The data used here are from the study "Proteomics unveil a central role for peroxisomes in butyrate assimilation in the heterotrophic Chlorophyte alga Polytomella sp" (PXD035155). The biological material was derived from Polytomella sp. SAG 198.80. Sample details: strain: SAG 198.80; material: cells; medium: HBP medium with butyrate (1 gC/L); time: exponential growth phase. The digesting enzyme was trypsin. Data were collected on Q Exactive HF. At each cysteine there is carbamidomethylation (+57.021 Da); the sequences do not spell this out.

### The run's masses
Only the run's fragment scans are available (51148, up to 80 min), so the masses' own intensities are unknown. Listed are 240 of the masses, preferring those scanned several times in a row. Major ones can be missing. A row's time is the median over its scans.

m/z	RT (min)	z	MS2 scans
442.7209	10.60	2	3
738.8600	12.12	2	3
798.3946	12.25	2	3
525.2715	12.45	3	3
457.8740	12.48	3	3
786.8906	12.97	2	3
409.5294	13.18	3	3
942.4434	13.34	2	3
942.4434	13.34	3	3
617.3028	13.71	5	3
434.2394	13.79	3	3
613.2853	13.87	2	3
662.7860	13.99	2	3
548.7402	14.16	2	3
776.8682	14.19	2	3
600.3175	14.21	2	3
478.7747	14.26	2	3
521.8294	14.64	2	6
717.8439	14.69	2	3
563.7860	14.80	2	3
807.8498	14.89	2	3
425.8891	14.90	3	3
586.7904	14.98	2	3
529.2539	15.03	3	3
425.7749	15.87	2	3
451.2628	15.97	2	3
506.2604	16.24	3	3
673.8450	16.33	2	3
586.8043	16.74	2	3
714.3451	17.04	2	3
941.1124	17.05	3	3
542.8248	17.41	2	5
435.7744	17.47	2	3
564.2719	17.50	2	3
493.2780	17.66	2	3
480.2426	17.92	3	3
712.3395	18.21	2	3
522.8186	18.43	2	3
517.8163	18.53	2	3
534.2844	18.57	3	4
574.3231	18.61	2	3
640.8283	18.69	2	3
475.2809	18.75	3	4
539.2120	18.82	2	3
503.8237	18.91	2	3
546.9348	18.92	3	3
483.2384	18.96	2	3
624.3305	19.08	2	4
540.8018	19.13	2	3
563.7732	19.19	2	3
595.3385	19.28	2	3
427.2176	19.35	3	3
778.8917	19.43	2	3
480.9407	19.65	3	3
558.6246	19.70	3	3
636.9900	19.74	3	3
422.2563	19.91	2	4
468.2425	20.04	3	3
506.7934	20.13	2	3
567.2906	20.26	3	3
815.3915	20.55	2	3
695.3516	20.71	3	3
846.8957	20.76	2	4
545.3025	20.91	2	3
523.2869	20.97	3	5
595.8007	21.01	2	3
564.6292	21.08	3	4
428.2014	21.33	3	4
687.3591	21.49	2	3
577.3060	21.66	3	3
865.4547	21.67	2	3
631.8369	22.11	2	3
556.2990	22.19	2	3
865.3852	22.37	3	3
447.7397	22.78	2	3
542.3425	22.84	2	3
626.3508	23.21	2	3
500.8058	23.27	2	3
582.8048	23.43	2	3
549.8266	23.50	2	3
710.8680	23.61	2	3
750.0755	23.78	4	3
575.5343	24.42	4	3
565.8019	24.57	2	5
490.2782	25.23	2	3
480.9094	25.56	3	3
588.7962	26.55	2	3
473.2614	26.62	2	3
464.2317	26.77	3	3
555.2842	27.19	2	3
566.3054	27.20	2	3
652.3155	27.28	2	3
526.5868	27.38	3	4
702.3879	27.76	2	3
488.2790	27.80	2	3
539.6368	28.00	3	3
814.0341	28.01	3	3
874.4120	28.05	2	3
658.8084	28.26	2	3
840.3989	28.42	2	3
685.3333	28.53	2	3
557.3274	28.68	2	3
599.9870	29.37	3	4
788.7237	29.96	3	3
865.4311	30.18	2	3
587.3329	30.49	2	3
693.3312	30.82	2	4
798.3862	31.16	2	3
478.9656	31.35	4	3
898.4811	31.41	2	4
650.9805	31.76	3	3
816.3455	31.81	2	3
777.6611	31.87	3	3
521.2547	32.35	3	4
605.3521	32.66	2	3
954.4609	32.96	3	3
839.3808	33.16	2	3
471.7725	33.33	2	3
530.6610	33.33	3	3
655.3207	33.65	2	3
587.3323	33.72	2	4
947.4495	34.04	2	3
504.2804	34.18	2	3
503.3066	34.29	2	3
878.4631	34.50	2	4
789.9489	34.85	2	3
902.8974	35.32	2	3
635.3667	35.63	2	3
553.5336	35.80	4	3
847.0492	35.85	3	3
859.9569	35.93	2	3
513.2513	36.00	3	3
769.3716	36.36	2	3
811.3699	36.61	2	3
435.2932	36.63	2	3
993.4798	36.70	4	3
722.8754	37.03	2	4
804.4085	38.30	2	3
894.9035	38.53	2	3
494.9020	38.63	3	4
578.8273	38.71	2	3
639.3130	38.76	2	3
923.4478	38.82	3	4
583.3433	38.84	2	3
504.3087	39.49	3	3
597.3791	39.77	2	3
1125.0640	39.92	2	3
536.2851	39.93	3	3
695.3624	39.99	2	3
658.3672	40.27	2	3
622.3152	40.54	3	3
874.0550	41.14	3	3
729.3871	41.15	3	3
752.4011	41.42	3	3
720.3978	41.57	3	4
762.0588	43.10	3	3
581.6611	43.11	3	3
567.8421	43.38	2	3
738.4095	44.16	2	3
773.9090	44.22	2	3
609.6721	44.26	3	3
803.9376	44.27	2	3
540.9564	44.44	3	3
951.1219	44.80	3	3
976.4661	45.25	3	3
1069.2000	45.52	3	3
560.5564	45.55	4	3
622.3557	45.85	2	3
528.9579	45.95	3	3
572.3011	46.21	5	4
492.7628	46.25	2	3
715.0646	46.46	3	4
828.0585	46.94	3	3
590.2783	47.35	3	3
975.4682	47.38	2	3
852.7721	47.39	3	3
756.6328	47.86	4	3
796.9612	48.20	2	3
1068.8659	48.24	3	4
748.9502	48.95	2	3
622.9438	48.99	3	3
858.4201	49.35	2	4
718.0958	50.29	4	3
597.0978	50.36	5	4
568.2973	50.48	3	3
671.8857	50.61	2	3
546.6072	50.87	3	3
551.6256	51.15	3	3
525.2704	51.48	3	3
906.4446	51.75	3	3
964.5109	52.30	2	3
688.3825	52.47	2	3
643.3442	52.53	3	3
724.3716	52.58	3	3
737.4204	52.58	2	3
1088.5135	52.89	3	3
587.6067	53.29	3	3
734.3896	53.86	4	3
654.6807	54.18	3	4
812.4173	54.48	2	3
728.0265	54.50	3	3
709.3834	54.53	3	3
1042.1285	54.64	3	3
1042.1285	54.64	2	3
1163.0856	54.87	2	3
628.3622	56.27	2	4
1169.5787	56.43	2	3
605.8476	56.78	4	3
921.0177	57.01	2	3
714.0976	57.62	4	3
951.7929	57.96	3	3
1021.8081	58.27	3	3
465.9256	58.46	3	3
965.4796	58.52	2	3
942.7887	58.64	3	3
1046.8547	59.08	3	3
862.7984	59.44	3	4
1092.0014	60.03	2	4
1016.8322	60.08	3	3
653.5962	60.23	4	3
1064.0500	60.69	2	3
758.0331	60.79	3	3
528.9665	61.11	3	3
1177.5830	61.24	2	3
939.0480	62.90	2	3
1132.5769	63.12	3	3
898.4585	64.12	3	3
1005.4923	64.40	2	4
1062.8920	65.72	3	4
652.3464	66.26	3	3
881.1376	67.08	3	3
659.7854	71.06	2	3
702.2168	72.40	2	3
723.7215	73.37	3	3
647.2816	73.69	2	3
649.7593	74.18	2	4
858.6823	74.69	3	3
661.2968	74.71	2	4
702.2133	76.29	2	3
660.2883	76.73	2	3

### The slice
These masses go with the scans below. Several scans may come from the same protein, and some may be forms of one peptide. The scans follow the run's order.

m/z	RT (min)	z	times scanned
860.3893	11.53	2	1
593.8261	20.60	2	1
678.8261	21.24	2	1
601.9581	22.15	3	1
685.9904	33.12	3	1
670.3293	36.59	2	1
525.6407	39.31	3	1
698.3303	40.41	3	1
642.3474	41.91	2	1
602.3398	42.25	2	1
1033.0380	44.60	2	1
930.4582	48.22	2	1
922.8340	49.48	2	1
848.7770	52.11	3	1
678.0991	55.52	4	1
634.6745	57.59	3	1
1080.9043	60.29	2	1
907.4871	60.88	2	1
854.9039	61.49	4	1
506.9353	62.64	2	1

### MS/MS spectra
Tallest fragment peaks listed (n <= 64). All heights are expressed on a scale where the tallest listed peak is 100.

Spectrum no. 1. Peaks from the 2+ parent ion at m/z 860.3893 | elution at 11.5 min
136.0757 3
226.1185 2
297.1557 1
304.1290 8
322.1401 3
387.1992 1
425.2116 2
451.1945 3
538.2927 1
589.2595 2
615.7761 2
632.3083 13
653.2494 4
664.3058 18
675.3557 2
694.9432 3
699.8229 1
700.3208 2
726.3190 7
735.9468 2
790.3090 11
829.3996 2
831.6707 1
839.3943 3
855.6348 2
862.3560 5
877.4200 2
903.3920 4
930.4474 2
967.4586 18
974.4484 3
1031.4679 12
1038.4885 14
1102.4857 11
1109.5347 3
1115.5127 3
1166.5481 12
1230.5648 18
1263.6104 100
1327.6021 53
Peptide candidates:
- GTYAPGAAGAIHSDM(ox)ER - 0.99
Fragment assignments: {"451.1945": "y3", "653.2494": "y5", "790.3090": "y6", "903.3920": "y7", "974.4484": "y8", "1031.4679": "y9", "1102.4857": "y10", "1230.5648": "y12", "615.7761": "y12²⁺", "1327.6021": "y13", "664.3058": "y13²⁺", "699.8229": "y14²⁺", "322.1401": "b3", "387.1992": "y3-CH4SO", "589.2595": "y5-CH4SO", "726.3190": "y6-CH4SO", "839.3943": "y7-CH4SO", "967.4586": "y9-CH4SO", "1038.4885": "y10-CH4SO", "1109.5347": "y11-CH4SO", "1166.5481": "y12-CH4SO", "1263.6104": "y13-CH4SO", "632.3083": "y13-CH4SO²⁺", "304.1290": "b3-H2O", "226.1185": "internal APG", "297.1557": "internal APGA", "425.2116": "internal PGAAGA", "136.0757": "imm Y"}

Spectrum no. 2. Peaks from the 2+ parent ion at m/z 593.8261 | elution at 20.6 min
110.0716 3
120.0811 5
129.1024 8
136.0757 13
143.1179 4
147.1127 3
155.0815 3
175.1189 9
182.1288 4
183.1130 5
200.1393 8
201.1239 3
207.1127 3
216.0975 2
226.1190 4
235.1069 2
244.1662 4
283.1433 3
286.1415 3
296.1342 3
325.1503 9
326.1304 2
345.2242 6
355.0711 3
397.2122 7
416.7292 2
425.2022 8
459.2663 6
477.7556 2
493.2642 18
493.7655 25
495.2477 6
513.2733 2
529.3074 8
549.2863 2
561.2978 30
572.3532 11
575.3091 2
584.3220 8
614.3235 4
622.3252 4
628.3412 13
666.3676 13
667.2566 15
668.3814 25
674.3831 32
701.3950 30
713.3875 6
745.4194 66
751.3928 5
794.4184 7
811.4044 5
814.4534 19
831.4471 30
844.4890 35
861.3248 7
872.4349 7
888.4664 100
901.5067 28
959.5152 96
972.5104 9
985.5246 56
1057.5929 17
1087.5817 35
Peptide candidates:
- QVDVAISEAVR - 0.99
Fragment assignments: {"175.1189": "y1", "345.2242": "y3", "561.2978": "y5", "674.3831": "y6", "745.4194": "y7", "844.4890": "y8", "959.5152": "y9", "713.3875": "b7", "325.1503": "b3-H2O", "425.2022": "b4-NH3", "200.1393": "a2", "286.1415": "internal DVA"}

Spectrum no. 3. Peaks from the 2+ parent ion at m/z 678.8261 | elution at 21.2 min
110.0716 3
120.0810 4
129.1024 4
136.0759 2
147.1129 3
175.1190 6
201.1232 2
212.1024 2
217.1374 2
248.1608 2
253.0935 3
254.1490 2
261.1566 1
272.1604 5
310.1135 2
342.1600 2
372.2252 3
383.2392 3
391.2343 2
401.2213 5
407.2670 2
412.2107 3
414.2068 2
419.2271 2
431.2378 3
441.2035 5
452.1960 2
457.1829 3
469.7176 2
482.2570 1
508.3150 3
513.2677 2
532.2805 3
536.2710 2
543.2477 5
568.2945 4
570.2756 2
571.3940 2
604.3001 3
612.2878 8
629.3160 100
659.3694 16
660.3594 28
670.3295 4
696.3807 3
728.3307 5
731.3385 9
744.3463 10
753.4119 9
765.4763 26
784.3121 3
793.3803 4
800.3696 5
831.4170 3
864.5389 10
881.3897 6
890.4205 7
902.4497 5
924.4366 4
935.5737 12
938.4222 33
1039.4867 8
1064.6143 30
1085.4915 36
Peptide candidates:
- SAIFGHDPNWGR - 0.99
Fragment assignments: {"175.1190": "y1", "629.3160": "y5", "744.3463": "y6", "881.3897": "y7", "441.2035": "y7²⁺", "938.4222": "y8", "469.7176": "y8²⁺", "1085.4915": "y9", "543.2477": "y9²⁺", "272.1604": "b3", "419.2271": "b4", "728.3307": "b7", "612.2878": "y5-NH3", "254.1490": "b3-H2O", "401.2213": "b4-H2O", "391.2343": "a4", "212.1024": "internal PN", "253.0935": "internal HD", "310.1135": "internal GHD", "457.1829": "internal FGHD", "110.0716": "imm H", "120.0810": "imm F"}

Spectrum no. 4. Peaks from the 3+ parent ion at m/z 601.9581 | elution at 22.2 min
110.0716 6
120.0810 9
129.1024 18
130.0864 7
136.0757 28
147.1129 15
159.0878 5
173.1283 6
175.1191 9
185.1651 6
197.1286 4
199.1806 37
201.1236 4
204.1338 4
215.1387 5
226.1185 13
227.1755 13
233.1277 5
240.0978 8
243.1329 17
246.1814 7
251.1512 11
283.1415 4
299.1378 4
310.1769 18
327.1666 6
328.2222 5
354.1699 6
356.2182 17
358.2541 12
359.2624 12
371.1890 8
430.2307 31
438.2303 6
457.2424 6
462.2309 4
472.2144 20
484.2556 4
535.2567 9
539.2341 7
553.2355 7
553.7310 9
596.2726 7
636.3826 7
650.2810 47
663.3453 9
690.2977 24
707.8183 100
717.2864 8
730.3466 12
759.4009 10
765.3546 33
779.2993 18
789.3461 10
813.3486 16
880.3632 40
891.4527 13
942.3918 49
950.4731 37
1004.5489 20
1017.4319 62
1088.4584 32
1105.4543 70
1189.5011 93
Peptide candidates:
- LIYPQTAHDYEYYK - 0.99
Fragment assignments: {"147.1129": "y1", "310.1769": "y2", "765.3546": "y5", "880.3632": "y6", "1017.4319": "y7", "1088.4584": "y8", "1189.5011": "y9", "707.8183": "y11²⁺", "472.2144": "y11³⁺", "789.3461": "y12²⁺", "227.1755": "b2", "129.1024": "y1-H2O", "130.0864": "y1-NH3", "650.2810": "y10-H2O²⁺", "199.1806": "a2", "596.2726": "p-NH3³⁺", "226.1185": "internal PQ", "327.1666": "internal PQT", "110.0716": "imm H", "136.0757": "imm Y"}

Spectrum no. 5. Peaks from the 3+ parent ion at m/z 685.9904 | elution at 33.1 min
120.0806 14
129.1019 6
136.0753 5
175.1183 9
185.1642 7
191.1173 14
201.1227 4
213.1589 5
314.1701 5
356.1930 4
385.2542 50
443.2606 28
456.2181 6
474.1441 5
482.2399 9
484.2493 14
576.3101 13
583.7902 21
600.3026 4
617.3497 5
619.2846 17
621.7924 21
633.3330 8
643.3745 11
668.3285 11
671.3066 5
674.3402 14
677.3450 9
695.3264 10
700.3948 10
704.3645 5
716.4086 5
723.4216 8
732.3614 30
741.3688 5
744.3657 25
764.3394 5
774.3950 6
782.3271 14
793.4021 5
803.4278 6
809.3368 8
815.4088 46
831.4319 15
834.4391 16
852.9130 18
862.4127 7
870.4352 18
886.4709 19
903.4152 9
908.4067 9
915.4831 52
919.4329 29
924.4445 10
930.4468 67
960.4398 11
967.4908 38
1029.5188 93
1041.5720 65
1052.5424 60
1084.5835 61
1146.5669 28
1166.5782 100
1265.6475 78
Peptide candidates:
- AFDNDEVVHVDDSIDPIR - 0.90
Fragment assignments: {"175.1183": "y1", "385.2542": "y3", "700.3948": "y6", "930.4468": "y8", "1029.5188": "y9", "1166.5782": "y10", "583.7902": "y10²⁺", "1265.6475": "y11", "633.3330": "y11²⁺", "919.4329": "y16²⁺", "674.3402": "y12-NH3²⁺", "852.9130": "y15-H2O²⁺", "191.1173": "a2", "474.1441": "internal DNDE", "120.0806": "imm F"}

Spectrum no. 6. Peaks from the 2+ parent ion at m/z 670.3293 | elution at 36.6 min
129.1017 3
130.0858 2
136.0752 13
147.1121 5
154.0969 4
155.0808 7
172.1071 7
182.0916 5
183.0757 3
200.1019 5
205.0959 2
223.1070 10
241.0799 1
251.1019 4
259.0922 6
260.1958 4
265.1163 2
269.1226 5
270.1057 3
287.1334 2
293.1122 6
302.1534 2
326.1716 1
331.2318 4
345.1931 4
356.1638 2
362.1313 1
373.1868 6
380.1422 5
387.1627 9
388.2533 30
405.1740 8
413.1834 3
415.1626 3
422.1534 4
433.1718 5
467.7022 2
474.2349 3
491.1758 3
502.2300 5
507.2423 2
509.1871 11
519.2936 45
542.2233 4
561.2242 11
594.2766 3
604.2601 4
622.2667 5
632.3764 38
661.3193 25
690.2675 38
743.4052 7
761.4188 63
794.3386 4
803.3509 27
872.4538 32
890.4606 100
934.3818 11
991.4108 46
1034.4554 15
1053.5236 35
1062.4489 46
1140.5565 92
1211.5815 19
Peptide candidates:
- QASYEEIMGALK - 0.75
Fragment assignments: {"147.1121": "y1", "260.1958": "y2", "331.2318": "y3", "388.2533": "y4", "519.2936": "y5", "632.3764": "y6", "761.4188": "y7", "890.4606": "y8", "1053.5236": "y9", "1140.5565": "y10", "1211.5815": "y11", "200.1019": "b2", "287.1334": "b3", "129.1017": "y1-H2O", "130.0858": "y1-NH3", "743.4052": "y7-H2O", "872.4538": "y8-H2O", "182.0916": "b2-H2O", "183.0757": "b2-NH3", "269.1226": "b3-H2O", "270.1057": "b3-NH3", "433.1718": "b4-NH3", "561.2242": "b5-H2O", "690.2675": "b6-H2O", "803.3509": "b7-H2O", "991.4108": "b9-H2O", "1062.4489": "b10-H2O", "172.1071": "a2", "661.3193": "p-H2O²⁺", "223.1070": "internal SY-CO", "241.0799": "internal EE-H2O", "251.1019": "internal SY", "259.0922": "internal EE", "265.1163": "internal YE-CO", "293.1122": "internal YE", "302.1534": "internal IMG", "362.1313": "internal SYE-H2O", "373.1868": "internal IMGA", "380.1422": "internal SYE", "422.1534": "internal YEE", "509.1871": "internal SYEE", "136.0752": "imm Y"}

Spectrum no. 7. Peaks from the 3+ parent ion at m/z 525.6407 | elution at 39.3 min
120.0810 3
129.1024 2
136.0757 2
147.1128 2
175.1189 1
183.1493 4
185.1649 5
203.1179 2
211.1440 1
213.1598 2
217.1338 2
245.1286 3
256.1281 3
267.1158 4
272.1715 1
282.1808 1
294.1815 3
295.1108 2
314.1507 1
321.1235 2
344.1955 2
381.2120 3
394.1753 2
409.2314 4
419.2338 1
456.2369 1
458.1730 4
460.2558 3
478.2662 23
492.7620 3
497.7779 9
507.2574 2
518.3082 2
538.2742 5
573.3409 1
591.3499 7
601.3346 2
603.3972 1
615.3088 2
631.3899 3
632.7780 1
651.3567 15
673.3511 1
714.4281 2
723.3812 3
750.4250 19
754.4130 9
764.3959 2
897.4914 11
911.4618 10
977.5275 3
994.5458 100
Peptide candidates:
- VLSAPIPFVIEHPR - 0.99
Fragment assignments: {"175.1189": "y1", "272.1715": "y2", "409.2314": "y3", "538.2742": "y4", "651.3567": "y5", "750.4250": "y6", "897.4914": "y7", "994.5458": "y8", "497.7779": "y8²⁺", "213.1598": "b2", "977.5275": "y8-NH3", "282.1808": "b3-H2O", "185.1649": "a2", "183.1493": "internal PI-CO", "211.1440": "internal PI", "217.1338": "internal PF-CO", "245.1286": "internal PF", "256.1281": "internal SAP", "344.1955": "internal PFV", "723.3812": "internal PFVIEH", "120.0810": "imm F"}

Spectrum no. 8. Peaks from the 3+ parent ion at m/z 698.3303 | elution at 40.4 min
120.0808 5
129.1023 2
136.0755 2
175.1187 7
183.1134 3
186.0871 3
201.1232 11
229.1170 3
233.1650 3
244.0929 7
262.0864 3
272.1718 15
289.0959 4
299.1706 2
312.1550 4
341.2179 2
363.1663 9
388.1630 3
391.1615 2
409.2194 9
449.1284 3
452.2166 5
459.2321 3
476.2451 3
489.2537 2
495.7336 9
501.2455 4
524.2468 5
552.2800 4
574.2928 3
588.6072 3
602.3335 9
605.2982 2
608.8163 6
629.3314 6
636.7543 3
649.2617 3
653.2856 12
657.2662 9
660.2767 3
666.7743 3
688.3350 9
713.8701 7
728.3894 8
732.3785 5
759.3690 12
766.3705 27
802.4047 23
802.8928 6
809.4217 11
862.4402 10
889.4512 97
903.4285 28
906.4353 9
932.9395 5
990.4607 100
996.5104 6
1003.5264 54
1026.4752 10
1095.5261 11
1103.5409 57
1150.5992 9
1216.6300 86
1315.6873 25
Peptide candidates:
- EVTCCQVLISHLEDAYR - 0.99
Fragment assignments: {"175.1187": "y1", "409.2194": "y3", "524.2468": "y4", "653.2856": "y5", "766.3705": "y6", "903.4285": "y7", "452.2166": "y7²⁺", "990.4607": "y8", "495.7336": "y8²⁺", "552.2800": "y9²⁺", "1216.6300": "y10", "608.8163": "y10²⁺", "1315.6873": "y11", "802.4047": "y13²⁺", "588.6072": "y14³⁺", "932.9395": "y15²⁺", "229.1170": "b2", "713.8701": "y12-NH3²⁺", "312.1550": "b3-H2O", "201.1232": "a2", "262.0864": "internal TC", "289.0959": "internal CQ", "341.2179": "internal QVL", "388.1630": "internal CQV", "449.1284": "internal CCQ", "501.2455": "internal CQVL", "136.0755": "imm Y"}

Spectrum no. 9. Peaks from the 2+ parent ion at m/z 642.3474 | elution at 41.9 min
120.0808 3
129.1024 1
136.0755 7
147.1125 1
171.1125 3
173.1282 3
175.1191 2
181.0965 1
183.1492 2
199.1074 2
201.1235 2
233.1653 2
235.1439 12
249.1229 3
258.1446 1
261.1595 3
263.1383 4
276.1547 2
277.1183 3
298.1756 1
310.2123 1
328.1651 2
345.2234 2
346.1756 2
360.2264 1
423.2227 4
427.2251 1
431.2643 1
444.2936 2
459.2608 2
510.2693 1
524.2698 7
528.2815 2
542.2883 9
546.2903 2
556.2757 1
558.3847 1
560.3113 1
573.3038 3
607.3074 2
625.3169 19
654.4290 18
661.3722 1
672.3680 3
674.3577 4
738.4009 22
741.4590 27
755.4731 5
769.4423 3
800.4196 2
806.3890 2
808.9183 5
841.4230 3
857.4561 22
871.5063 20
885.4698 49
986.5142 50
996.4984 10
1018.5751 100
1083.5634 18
Peptide candidates:
- LSPTFLTTFEK - 0.99
Fragment assignments: {"147.1125": "y1", "276.1547": "y2", "423.2227": "y3", "524.2698": "y4", "625.3169": "y5", "738.4009": "y6", "885.4698": "y7", "986.5142": "y8", "1083.5634": "y9", "542.2883": "y9²⁺", "201.1235": "b2", "298.1756": "b3", "546.2903": "b5", "129.1024": "y1-H2O", "258.1446": "y2-H2O", "607.3074": "y5-H2O", "528.2815": "b5-H2O", "173.1282": "a2", "171.1125": "internal PT-CO", "181.0965": "internal PT-H2O", "199.1074": "internal PT", "233.1653": "internal FL-CO", "249.1229": "internal TF", "261.1595": "internal FL", "277.1183": "internal FE", "328.1651": "internal PTF-H2O", "346.1756": "internal PTF", "459.2608": "internal PTFL", "120.0808": "imm F"}

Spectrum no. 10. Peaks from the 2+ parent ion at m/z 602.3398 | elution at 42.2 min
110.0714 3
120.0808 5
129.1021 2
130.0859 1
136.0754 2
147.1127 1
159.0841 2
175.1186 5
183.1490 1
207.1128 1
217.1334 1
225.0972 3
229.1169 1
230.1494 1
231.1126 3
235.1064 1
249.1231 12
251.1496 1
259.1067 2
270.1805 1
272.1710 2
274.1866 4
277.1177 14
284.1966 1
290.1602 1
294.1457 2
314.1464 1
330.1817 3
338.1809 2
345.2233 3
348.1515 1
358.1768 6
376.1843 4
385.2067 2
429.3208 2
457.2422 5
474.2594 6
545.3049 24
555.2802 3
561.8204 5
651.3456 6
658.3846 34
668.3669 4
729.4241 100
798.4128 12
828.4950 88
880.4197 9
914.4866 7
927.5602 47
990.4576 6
Peptide candidates:
- EFVVALAEAVR - 0.99
Fragment assignments: {"175.1186": "y1", "274.1866": "y2", "345.2233": "y3", "545.3049": "y5", "658.3846": "y6", "729.4241": "y7", "828.4950": "y8", "927.5602": "y9", "277.1177": "b2", "376.1843": "b3", "259.1067": "b2-H2O", "358.1768": "b3-H2O", "457.2422": "b4-H2O", "249.1231": "a2", "270.1805": "internal VVA", "284.1966": "internal VAL", "385.2067": "internal ALAE", "120.0808": "imm F"}

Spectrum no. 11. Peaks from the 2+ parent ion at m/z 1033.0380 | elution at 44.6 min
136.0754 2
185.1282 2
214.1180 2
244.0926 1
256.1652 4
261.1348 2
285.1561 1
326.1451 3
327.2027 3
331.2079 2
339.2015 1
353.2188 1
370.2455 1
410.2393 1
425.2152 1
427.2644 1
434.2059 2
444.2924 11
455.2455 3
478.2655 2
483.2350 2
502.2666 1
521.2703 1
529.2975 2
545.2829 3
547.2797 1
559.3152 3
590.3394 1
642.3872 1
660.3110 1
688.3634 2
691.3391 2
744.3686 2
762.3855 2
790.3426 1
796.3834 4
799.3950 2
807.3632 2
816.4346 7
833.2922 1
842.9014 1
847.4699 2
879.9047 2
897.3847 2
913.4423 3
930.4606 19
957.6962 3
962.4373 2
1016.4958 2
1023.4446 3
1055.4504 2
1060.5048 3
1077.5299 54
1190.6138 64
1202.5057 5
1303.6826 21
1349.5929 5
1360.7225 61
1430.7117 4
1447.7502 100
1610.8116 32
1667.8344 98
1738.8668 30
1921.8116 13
Peptide candidates:
- LAAAAGYSGIIFNQEDLGVR - 0.99
Fragment assignments: {"331.2079": "y3", "444.2924": "y4", "559.3152": "y5", "688.3634": "y6", "930.4606": "y8", "1077.5299": "y9", "1190.6138": "y10", "1360.7225": "y12", "1447.7502": "y13", "1610.8116": "y14", "1667.8344": "y15", "1738.8668": "y16", "185.1282": "b2", "256.1652": "b3", "327.2027": "b4", "427.2644": "y4-NH3", "799.3950": "y7-NH3", "913.4423": "y8-NH3", "1060.5048": "y9-NH3", "1430.7117": "y13-NH3", "744.3686": "b9-H2O", "214.1180": "internal AAA", "285.1561": "internal AAAA", "136.0754": "imm Y"}

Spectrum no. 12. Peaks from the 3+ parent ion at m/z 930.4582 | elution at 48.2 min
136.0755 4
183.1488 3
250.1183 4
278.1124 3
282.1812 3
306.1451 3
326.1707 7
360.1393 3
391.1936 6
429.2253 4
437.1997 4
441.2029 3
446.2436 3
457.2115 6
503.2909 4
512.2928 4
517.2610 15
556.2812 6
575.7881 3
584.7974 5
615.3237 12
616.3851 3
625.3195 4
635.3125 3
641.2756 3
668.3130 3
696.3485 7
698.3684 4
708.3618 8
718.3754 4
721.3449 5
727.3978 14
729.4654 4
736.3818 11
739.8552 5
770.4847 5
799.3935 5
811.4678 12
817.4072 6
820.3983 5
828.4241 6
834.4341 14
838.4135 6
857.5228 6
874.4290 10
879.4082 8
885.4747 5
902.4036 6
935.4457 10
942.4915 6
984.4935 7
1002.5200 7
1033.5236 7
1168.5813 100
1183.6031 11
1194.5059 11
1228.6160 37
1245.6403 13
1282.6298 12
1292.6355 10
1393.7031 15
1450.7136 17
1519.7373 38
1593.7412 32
Peptide candidates:
- ACTQEDFKDVISLLPENTPLPASDK via the M+1 peak - 0.75
Fragment assignments: {"517.2610": "y5", "727.3978": "y7", "942.4915": "y9", "1168.5813": "y11", "584.7974": "y11²⁺", "1228.6160": "y22²⁺", "1194.5059": "b10", "575.7881": "y11-H2O²⁺", "282.1812": "internal LPA"}

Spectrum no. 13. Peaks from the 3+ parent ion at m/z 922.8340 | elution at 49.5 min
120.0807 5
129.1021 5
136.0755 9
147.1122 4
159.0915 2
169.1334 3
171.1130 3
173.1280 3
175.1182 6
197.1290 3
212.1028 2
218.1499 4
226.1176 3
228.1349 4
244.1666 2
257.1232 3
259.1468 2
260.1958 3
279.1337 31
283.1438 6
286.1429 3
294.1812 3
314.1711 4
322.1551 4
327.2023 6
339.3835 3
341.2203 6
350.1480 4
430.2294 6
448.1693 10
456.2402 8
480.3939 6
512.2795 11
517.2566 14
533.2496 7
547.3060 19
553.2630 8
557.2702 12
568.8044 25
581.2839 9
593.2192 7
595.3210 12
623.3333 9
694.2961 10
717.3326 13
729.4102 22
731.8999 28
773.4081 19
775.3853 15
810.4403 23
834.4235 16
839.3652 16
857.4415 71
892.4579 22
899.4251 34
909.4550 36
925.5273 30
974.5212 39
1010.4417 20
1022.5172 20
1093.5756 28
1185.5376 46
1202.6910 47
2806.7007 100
Peptide candidates:
- RPEVQEAVLALANASQYPVVISPDAK via the M+1 peak - 0.70
Fragment assignments: {"147.1122": "y1", "218.1499": "y2", "430.2294": "y4", "517.2566": "y5", "729.4102": "y7", "925.5273": "y9", "547.3060": "b10²⁺", "731.8999": "b14²⁺", "129.1021": "y1-H2O", "892.4579": "b8-NH3", "595.3210": "b11-NH3²⁺", "136.0755": "imm Y"}

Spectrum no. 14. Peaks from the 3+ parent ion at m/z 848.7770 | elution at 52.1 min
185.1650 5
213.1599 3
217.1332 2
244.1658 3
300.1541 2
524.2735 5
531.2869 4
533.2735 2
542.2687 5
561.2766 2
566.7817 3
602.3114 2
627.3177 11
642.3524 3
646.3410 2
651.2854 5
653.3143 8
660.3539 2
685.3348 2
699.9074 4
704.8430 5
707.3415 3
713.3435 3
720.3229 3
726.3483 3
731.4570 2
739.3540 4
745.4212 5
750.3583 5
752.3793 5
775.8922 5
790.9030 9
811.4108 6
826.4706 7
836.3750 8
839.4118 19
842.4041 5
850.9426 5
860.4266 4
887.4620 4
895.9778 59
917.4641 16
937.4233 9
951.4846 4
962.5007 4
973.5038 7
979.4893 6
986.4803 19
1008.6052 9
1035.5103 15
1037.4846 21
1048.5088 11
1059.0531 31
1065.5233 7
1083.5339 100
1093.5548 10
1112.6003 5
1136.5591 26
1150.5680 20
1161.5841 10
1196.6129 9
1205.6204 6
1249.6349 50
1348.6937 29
Peptide candidates:
- IVTWVNEHGGGVVIPFSVEFETK - 0.99
Fragment assignments: {"524.2735": "y4", "653.3143": "y5", "752.3793": "y6", "839.4118": "y7", "986.4803": "y8", "1083.5339": "y9", "542.2687": "y9²⁺", "1196.6129": "y10", "973.5038": "y18²⁺", "213.1599": "b2", "979.4893": "b8", "1093.5548": "b10", "1150.5680": "b11", "1249.6349": "b12", "1348.6937": "b13", "1065.5233": "y9-H2O", "533.2735": "y9-H2O²⁺", "566.7817": "b11-H2O²⁺", "185.1650": "a2", "707.3415": "internal PFSVEF"}

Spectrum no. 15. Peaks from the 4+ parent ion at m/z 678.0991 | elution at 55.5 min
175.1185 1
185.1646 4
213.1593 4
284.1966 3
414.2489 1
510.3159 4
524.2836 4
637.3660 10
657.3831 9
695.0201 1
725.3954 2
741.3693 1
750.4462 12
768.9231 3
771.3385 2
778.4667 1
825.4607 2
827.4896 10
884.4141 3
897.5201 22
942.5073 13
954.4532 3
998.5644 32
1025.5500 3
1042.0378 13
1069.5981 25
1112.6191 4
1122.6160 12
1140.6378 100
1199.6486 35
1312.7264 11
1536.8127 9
Peptide candidates:
- GAAEGAGLGN(deam)NFLSHISAVDGIFHVVR - 0.50
- GAAEGAGLGNN(deam)FLSHISAVDGIFHVVR - 0.40
Fragment assignments for the first candidate: {"175.1185": "y1", "510.3159": "y4", "657.3831": "y5", "827.4896": "y7", "414.2489": "y7²⁺", "942.5073": "y8", "1112.6191": "y10", "1199.6486": "y11", "1312.7264": "y12", "725.3954": "y13²⁺", "1536.8127": "y14", "768.9231": "y14²⁺", "825.4607": "y15²⁺", "1042.0378": "y19²⁺", "695.0201": "y19³⁺"}

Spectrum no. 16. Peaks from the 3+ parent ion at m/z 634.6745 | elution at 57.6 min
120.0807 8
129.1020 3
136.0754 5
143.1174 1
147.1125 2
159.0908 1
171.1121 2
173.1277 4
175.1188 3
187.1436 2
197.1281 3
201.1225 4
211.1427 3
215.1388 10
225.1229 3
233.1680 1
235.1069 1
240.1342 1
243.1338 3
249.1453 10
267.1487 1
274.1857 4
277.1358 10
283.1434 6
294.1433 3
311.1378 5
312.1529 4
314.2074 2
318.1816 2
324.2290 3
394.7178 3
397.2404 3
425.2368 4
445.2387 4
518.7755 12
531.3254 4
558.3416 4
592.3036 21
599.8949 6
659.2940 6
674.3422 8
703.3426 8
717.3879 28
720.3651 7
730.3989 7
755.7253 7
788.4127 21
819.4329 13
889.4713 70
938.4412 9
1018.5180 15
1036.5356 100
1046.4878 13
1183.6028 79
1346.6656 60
Peptide candidates:
- ELSLIYFFTAGEKEVR - 0.99
Fragment assignments: {"175.1188": "y1", "274.1857": "y2", "531.3254": "y4", "717.3879": "y6", "788.4127": "y7", "394.7178": "y7²⁺", "889.4713": "y8", "445.2387": "y8²⁺", "1036.5356": "y9", "518.7755": "y9²⁺", "1183.6028": "y10", "592.3036": "y10²⁺", "1346.6656": "y11", "243.1338": "b2", "1018.5180": "y9-H2O", "225.1229": "b2-H2O", "312.1529": "b3-H2O", "425.2368": "b4-H2O", "215.1388": "a2", "173.1277": "internal LS-CO", "201.1225": "internal LS", "283.1434": "internal YF-CO", "311.1378": "internal YF", "314.2074": "internal LSL", "120.0807": "imm F", "136.0754": "imm Y"}

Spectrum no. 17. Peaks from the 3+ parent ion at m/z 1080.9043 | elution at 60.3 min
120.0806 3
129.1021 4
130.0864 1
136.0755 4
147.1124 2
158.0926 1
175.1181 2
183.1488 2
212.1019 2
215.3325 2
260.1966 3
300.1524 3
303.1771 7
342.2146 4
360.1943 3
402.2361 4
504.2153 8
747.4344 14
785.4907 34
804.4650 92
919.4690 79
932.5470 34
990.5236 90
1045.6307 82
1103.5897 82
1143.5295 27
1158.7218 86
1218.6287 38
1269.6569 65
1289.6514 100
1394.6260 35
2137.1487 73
Peptide candidates:
- YGLKPIIFLINNGGYASEADIADGPYNIIK via the M+1 peak - 0.65
- YGLKPIIFLINN(deam)GGYASEADIADGPYNIIK - 0.20
Fragment assignments for the first candidate: {"147.1124": "y1", "260.1966": "y2", "747.4344": "y6", "804.4650": "y7", "919.4690": "y8", "990.5236": "y9", "1103.5897": "y10", "1218.6287": "y11", "1289.6514": "y12", "785.4907": "b7", "932.5470": "b8", "1045.6307": "b9", "1158.7218": "b10", "129.1021": "y1-H2O", "130.0864": "y1-NH3", "300.1524": "internal ADI", "120.0806": "imm F", "136.0755": "imm Y"}

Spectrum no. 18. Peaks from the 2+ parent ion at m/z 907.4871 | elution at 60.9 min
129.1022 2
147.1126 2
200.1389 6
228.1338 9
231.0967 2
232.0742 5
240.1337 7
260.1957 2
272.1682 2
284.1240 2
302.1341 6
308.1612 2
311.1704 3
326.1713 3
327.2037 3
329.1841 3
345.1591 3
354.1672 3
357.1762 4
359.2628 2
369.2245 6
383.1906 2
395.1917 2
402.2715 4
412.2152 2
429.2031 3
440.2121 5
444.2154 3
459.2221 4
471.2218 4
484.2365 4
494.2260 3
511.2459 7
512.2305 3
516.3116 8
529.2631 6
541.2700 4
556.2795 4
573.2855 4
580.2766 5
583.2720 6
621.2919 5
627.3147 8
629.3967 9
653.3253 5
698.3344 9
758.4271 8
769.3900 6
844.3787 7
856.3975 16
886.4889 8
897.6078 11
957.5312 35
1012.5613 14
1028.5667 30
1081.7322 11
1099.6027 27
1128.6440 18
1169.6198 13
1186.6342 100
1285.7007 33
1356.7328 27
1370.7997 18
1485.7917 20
Peptide candidates:
- NLTEAVSAAAQELNAALK - 0.99
Fragment assignments: {"147.1126": "y1", "260.1957": "y2", "402.2715": "y4", "516.3116": "y5", "629.3967": "y6", "758.4271": "y7", "886.4889": "y8", "957.5312": "y9", "1028.5667": "y10", "1099.6027": "y11", "1186.6342": "y12", "1285.7007": "y13", "1356.7328": "y14", "1485.7917": "y15", "228.1338": "b2", "329.1841": "b3", "529.2631": "b5", "129.1022": "y1-H2O", "1169.6198": "y12-NH3", "311.1704": "b3-H2O", "440.2121": "b4-H2O", "511.2459": "b5-H2O", "512.2305": "b5-NH3", "698.3344": "b7-NH3", "200.1389": "a2", "231.0967": "internal TE", "284.1240": "internal TEA-H2O", "302.1341": "internal TEA", "357.1762": "internal ELN"}

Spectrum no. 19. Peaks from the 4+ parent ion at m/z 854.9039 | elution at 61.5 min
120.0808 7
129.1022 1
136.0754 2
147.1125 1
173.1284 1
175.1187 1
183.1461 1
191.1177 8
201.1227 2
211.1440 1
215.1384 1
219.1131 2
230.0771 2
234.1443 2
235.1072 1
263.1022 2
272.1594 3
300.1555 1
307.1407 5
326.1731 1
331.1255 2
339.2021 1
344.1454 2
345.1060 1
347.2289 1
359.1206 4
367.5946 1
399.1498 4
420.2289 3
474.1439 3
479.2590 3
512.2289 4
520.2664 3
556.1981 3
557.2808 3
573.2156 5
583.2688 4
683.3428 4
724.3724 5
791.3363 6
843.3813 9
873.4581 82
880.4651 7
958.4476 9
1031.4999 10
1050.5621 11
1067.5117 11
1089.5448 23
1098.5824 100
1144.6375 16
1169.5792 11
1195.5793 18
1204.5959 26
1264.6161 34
Peptide candidates:
- AFDNDEVVHVDDSIDPIRDLETIQMELCK - 0.90
Fragment assignments: {"147.1125": "y1", "307.1407": "y2", "420.2289": "y3", "1264.6161": "y10", "873.4581": "y14²⁺", "1195.5793": "y20²⁺", "219.1131": "b2", "791.3363": "b7", "129.1022": "y1-H2O", "191.1177": "a2", "326.1731": "internal IDP", "344.1454": "internal DEV", "345.1060": "internal DND", "359.1206": "internal NDE", "474.1439": "internal DNDE", "120.0808": "imm F"}

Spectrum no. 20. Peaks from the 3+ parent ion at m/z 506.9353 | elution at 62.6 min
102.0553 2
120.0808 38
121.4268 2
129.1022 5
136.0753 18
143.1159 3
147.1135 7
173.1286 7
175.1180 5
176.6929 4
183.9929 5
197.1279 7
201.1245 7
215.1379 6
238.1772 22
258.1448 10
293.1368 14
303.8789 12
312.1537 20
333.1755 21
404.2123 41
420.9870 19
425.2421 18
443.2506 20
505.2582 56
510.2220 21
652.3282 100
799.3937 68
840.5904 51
Peptide candidates:
- ELSLIYFFTAGEK via the M+1 peak - 0.99
Fragment assignments: {"147.1135": "y1", "333.1755": "y3", "404.2123": "y4", "505.2582": "y5", "652.3282": "y6", "799.3937": "y7", "443.2506": "b4", "129.1022": "y1-H2O", "258.1448": "y2-H2O", "312.1537": "b3-H2O", "425.2421": "b4-H2O", "102.0553": "a1", "215.1379": "a2", "173.1286": "internal LS-CO", "201.1245": "internal LS", "120.0808": "imm F", "136.0753": "imm Y"}

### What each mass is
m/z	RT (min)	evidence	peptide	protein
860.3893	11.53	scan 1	GTYAPGAAGAIHSDM(ox)ER	Obg-like ATPase homolog (A0A7S0UYI7)
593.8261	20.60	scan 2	QVDVAISEAVR	pyruvate decarboxylase (A0A7S0YE52)
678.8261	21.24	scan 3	SAIFGHDPNWGR	Arginine biosynthesis protein (A6XGV5)
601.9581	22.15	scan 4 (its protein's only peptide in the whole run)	LIYPQTAHDYEYYK	Uncharacterized protein (A0A7S0V6V9) (rests on one peptide)
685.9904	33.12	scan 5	AFDNDEVVHVDDSIDPIR	Obg-like ATPase homolog (A0A7S0UYI7)
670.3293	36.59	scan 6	QASYEEIMGALK (uncertain)	-
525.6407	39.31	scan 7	VLSAPIPFVIEHPR	pyruvate decarboxylase (A0A7S0YE52)
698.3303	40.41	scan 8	EVTCCQVLISHLEDAYR	pyruvate decarboxylase (A0A7S0YE52)
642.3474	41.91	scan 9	LSPTFLTTFEK	Obg-like ATPase homolog (A0A7S0UYI7)
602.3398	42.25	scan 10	EFVVALAEAVR	pyruvate decarboxylase (A0A7S0YE52)
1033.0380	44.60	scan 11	LAAAAGYSGIIFNQEDLGVR	Arginine biosynthesis protein (A6XGV5)
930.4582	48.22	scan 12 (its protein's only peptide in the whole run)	ACTQEDFKDVISLLPENTPLPASDK via the M+1 peak (uncertain)	Uncharacterized protein (A0A7S0V6V9), if the peptide is right (rests on one peptide)
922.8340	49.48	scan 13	RPEVQEAVLALANASQYPVVISPDAK via the M+1 peak (uncertain)	pyruvate decarboxylase (A0A7S0YE52), if the peptide is right
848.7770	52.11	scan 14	IVTWVNEHGGGVVIPFSVEFETK	Obg-like ATPase homolog (A0A7S0UYI7)
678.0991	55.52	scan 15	GAAEGAGLGN(deam)NFLSHISAVDGIFHVVR (uncertain)	Obg-like ATPase homolog (A0A7S0UYI7)
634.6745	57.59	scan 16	ELSLIYFFTAGEKEVR	Obg-like ATPase homolog (A0A7S0UYI7)
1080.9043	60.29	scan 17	YGLKPIIFLINNGGYASEADIADGPYNIIK via the M+1 peak (uncertain)	pyruvate decarboxylase (A0A7S0YE52)
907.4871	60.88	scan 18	NLTEAVSAAAQELNAALK	pyruvate decarboxylase (A0A7S0YE52)
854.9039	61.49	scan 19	AFDNDEVVHVDDSIDPIRDLETIQMELCK	Obg-like ATPase homolog (A0A7S0UYI7)
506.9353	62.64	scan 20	ELSLIYFFTAGEK via the M+1 peak	Obg-like ATPase homolog (A0A7S0UYI7)

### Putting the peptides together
- Scans 1, 5, 9, 14, 15, 16, 19 and 20: 8 peptides of Obg-like ATPase homolog (PPAR00522_LOCUS8936, A0A7S0UYI7, Polytomella parva). These scans cover residues 101-156, 181-191, 250-272, 306-321 and 328-344 of its 402 residues.
- Scans 2, 7, 8, 10, 17 and 18: 6 peptides of pyruvate decarboxylase (PPAR00522_LOCUS7740, A0A7S0YE52, Polytomella parva). These scans cover residues 133-160, 184-197, 202-219, 471-500 and 528-538 of its 577 residues. Scan 13 may belong here too.
- Scans 3 and 11: 2 peptides of Arginine biosynthesis protein (A6XGV5, Polytomella parva). These scans cover residues 130-161 of its 218 residues.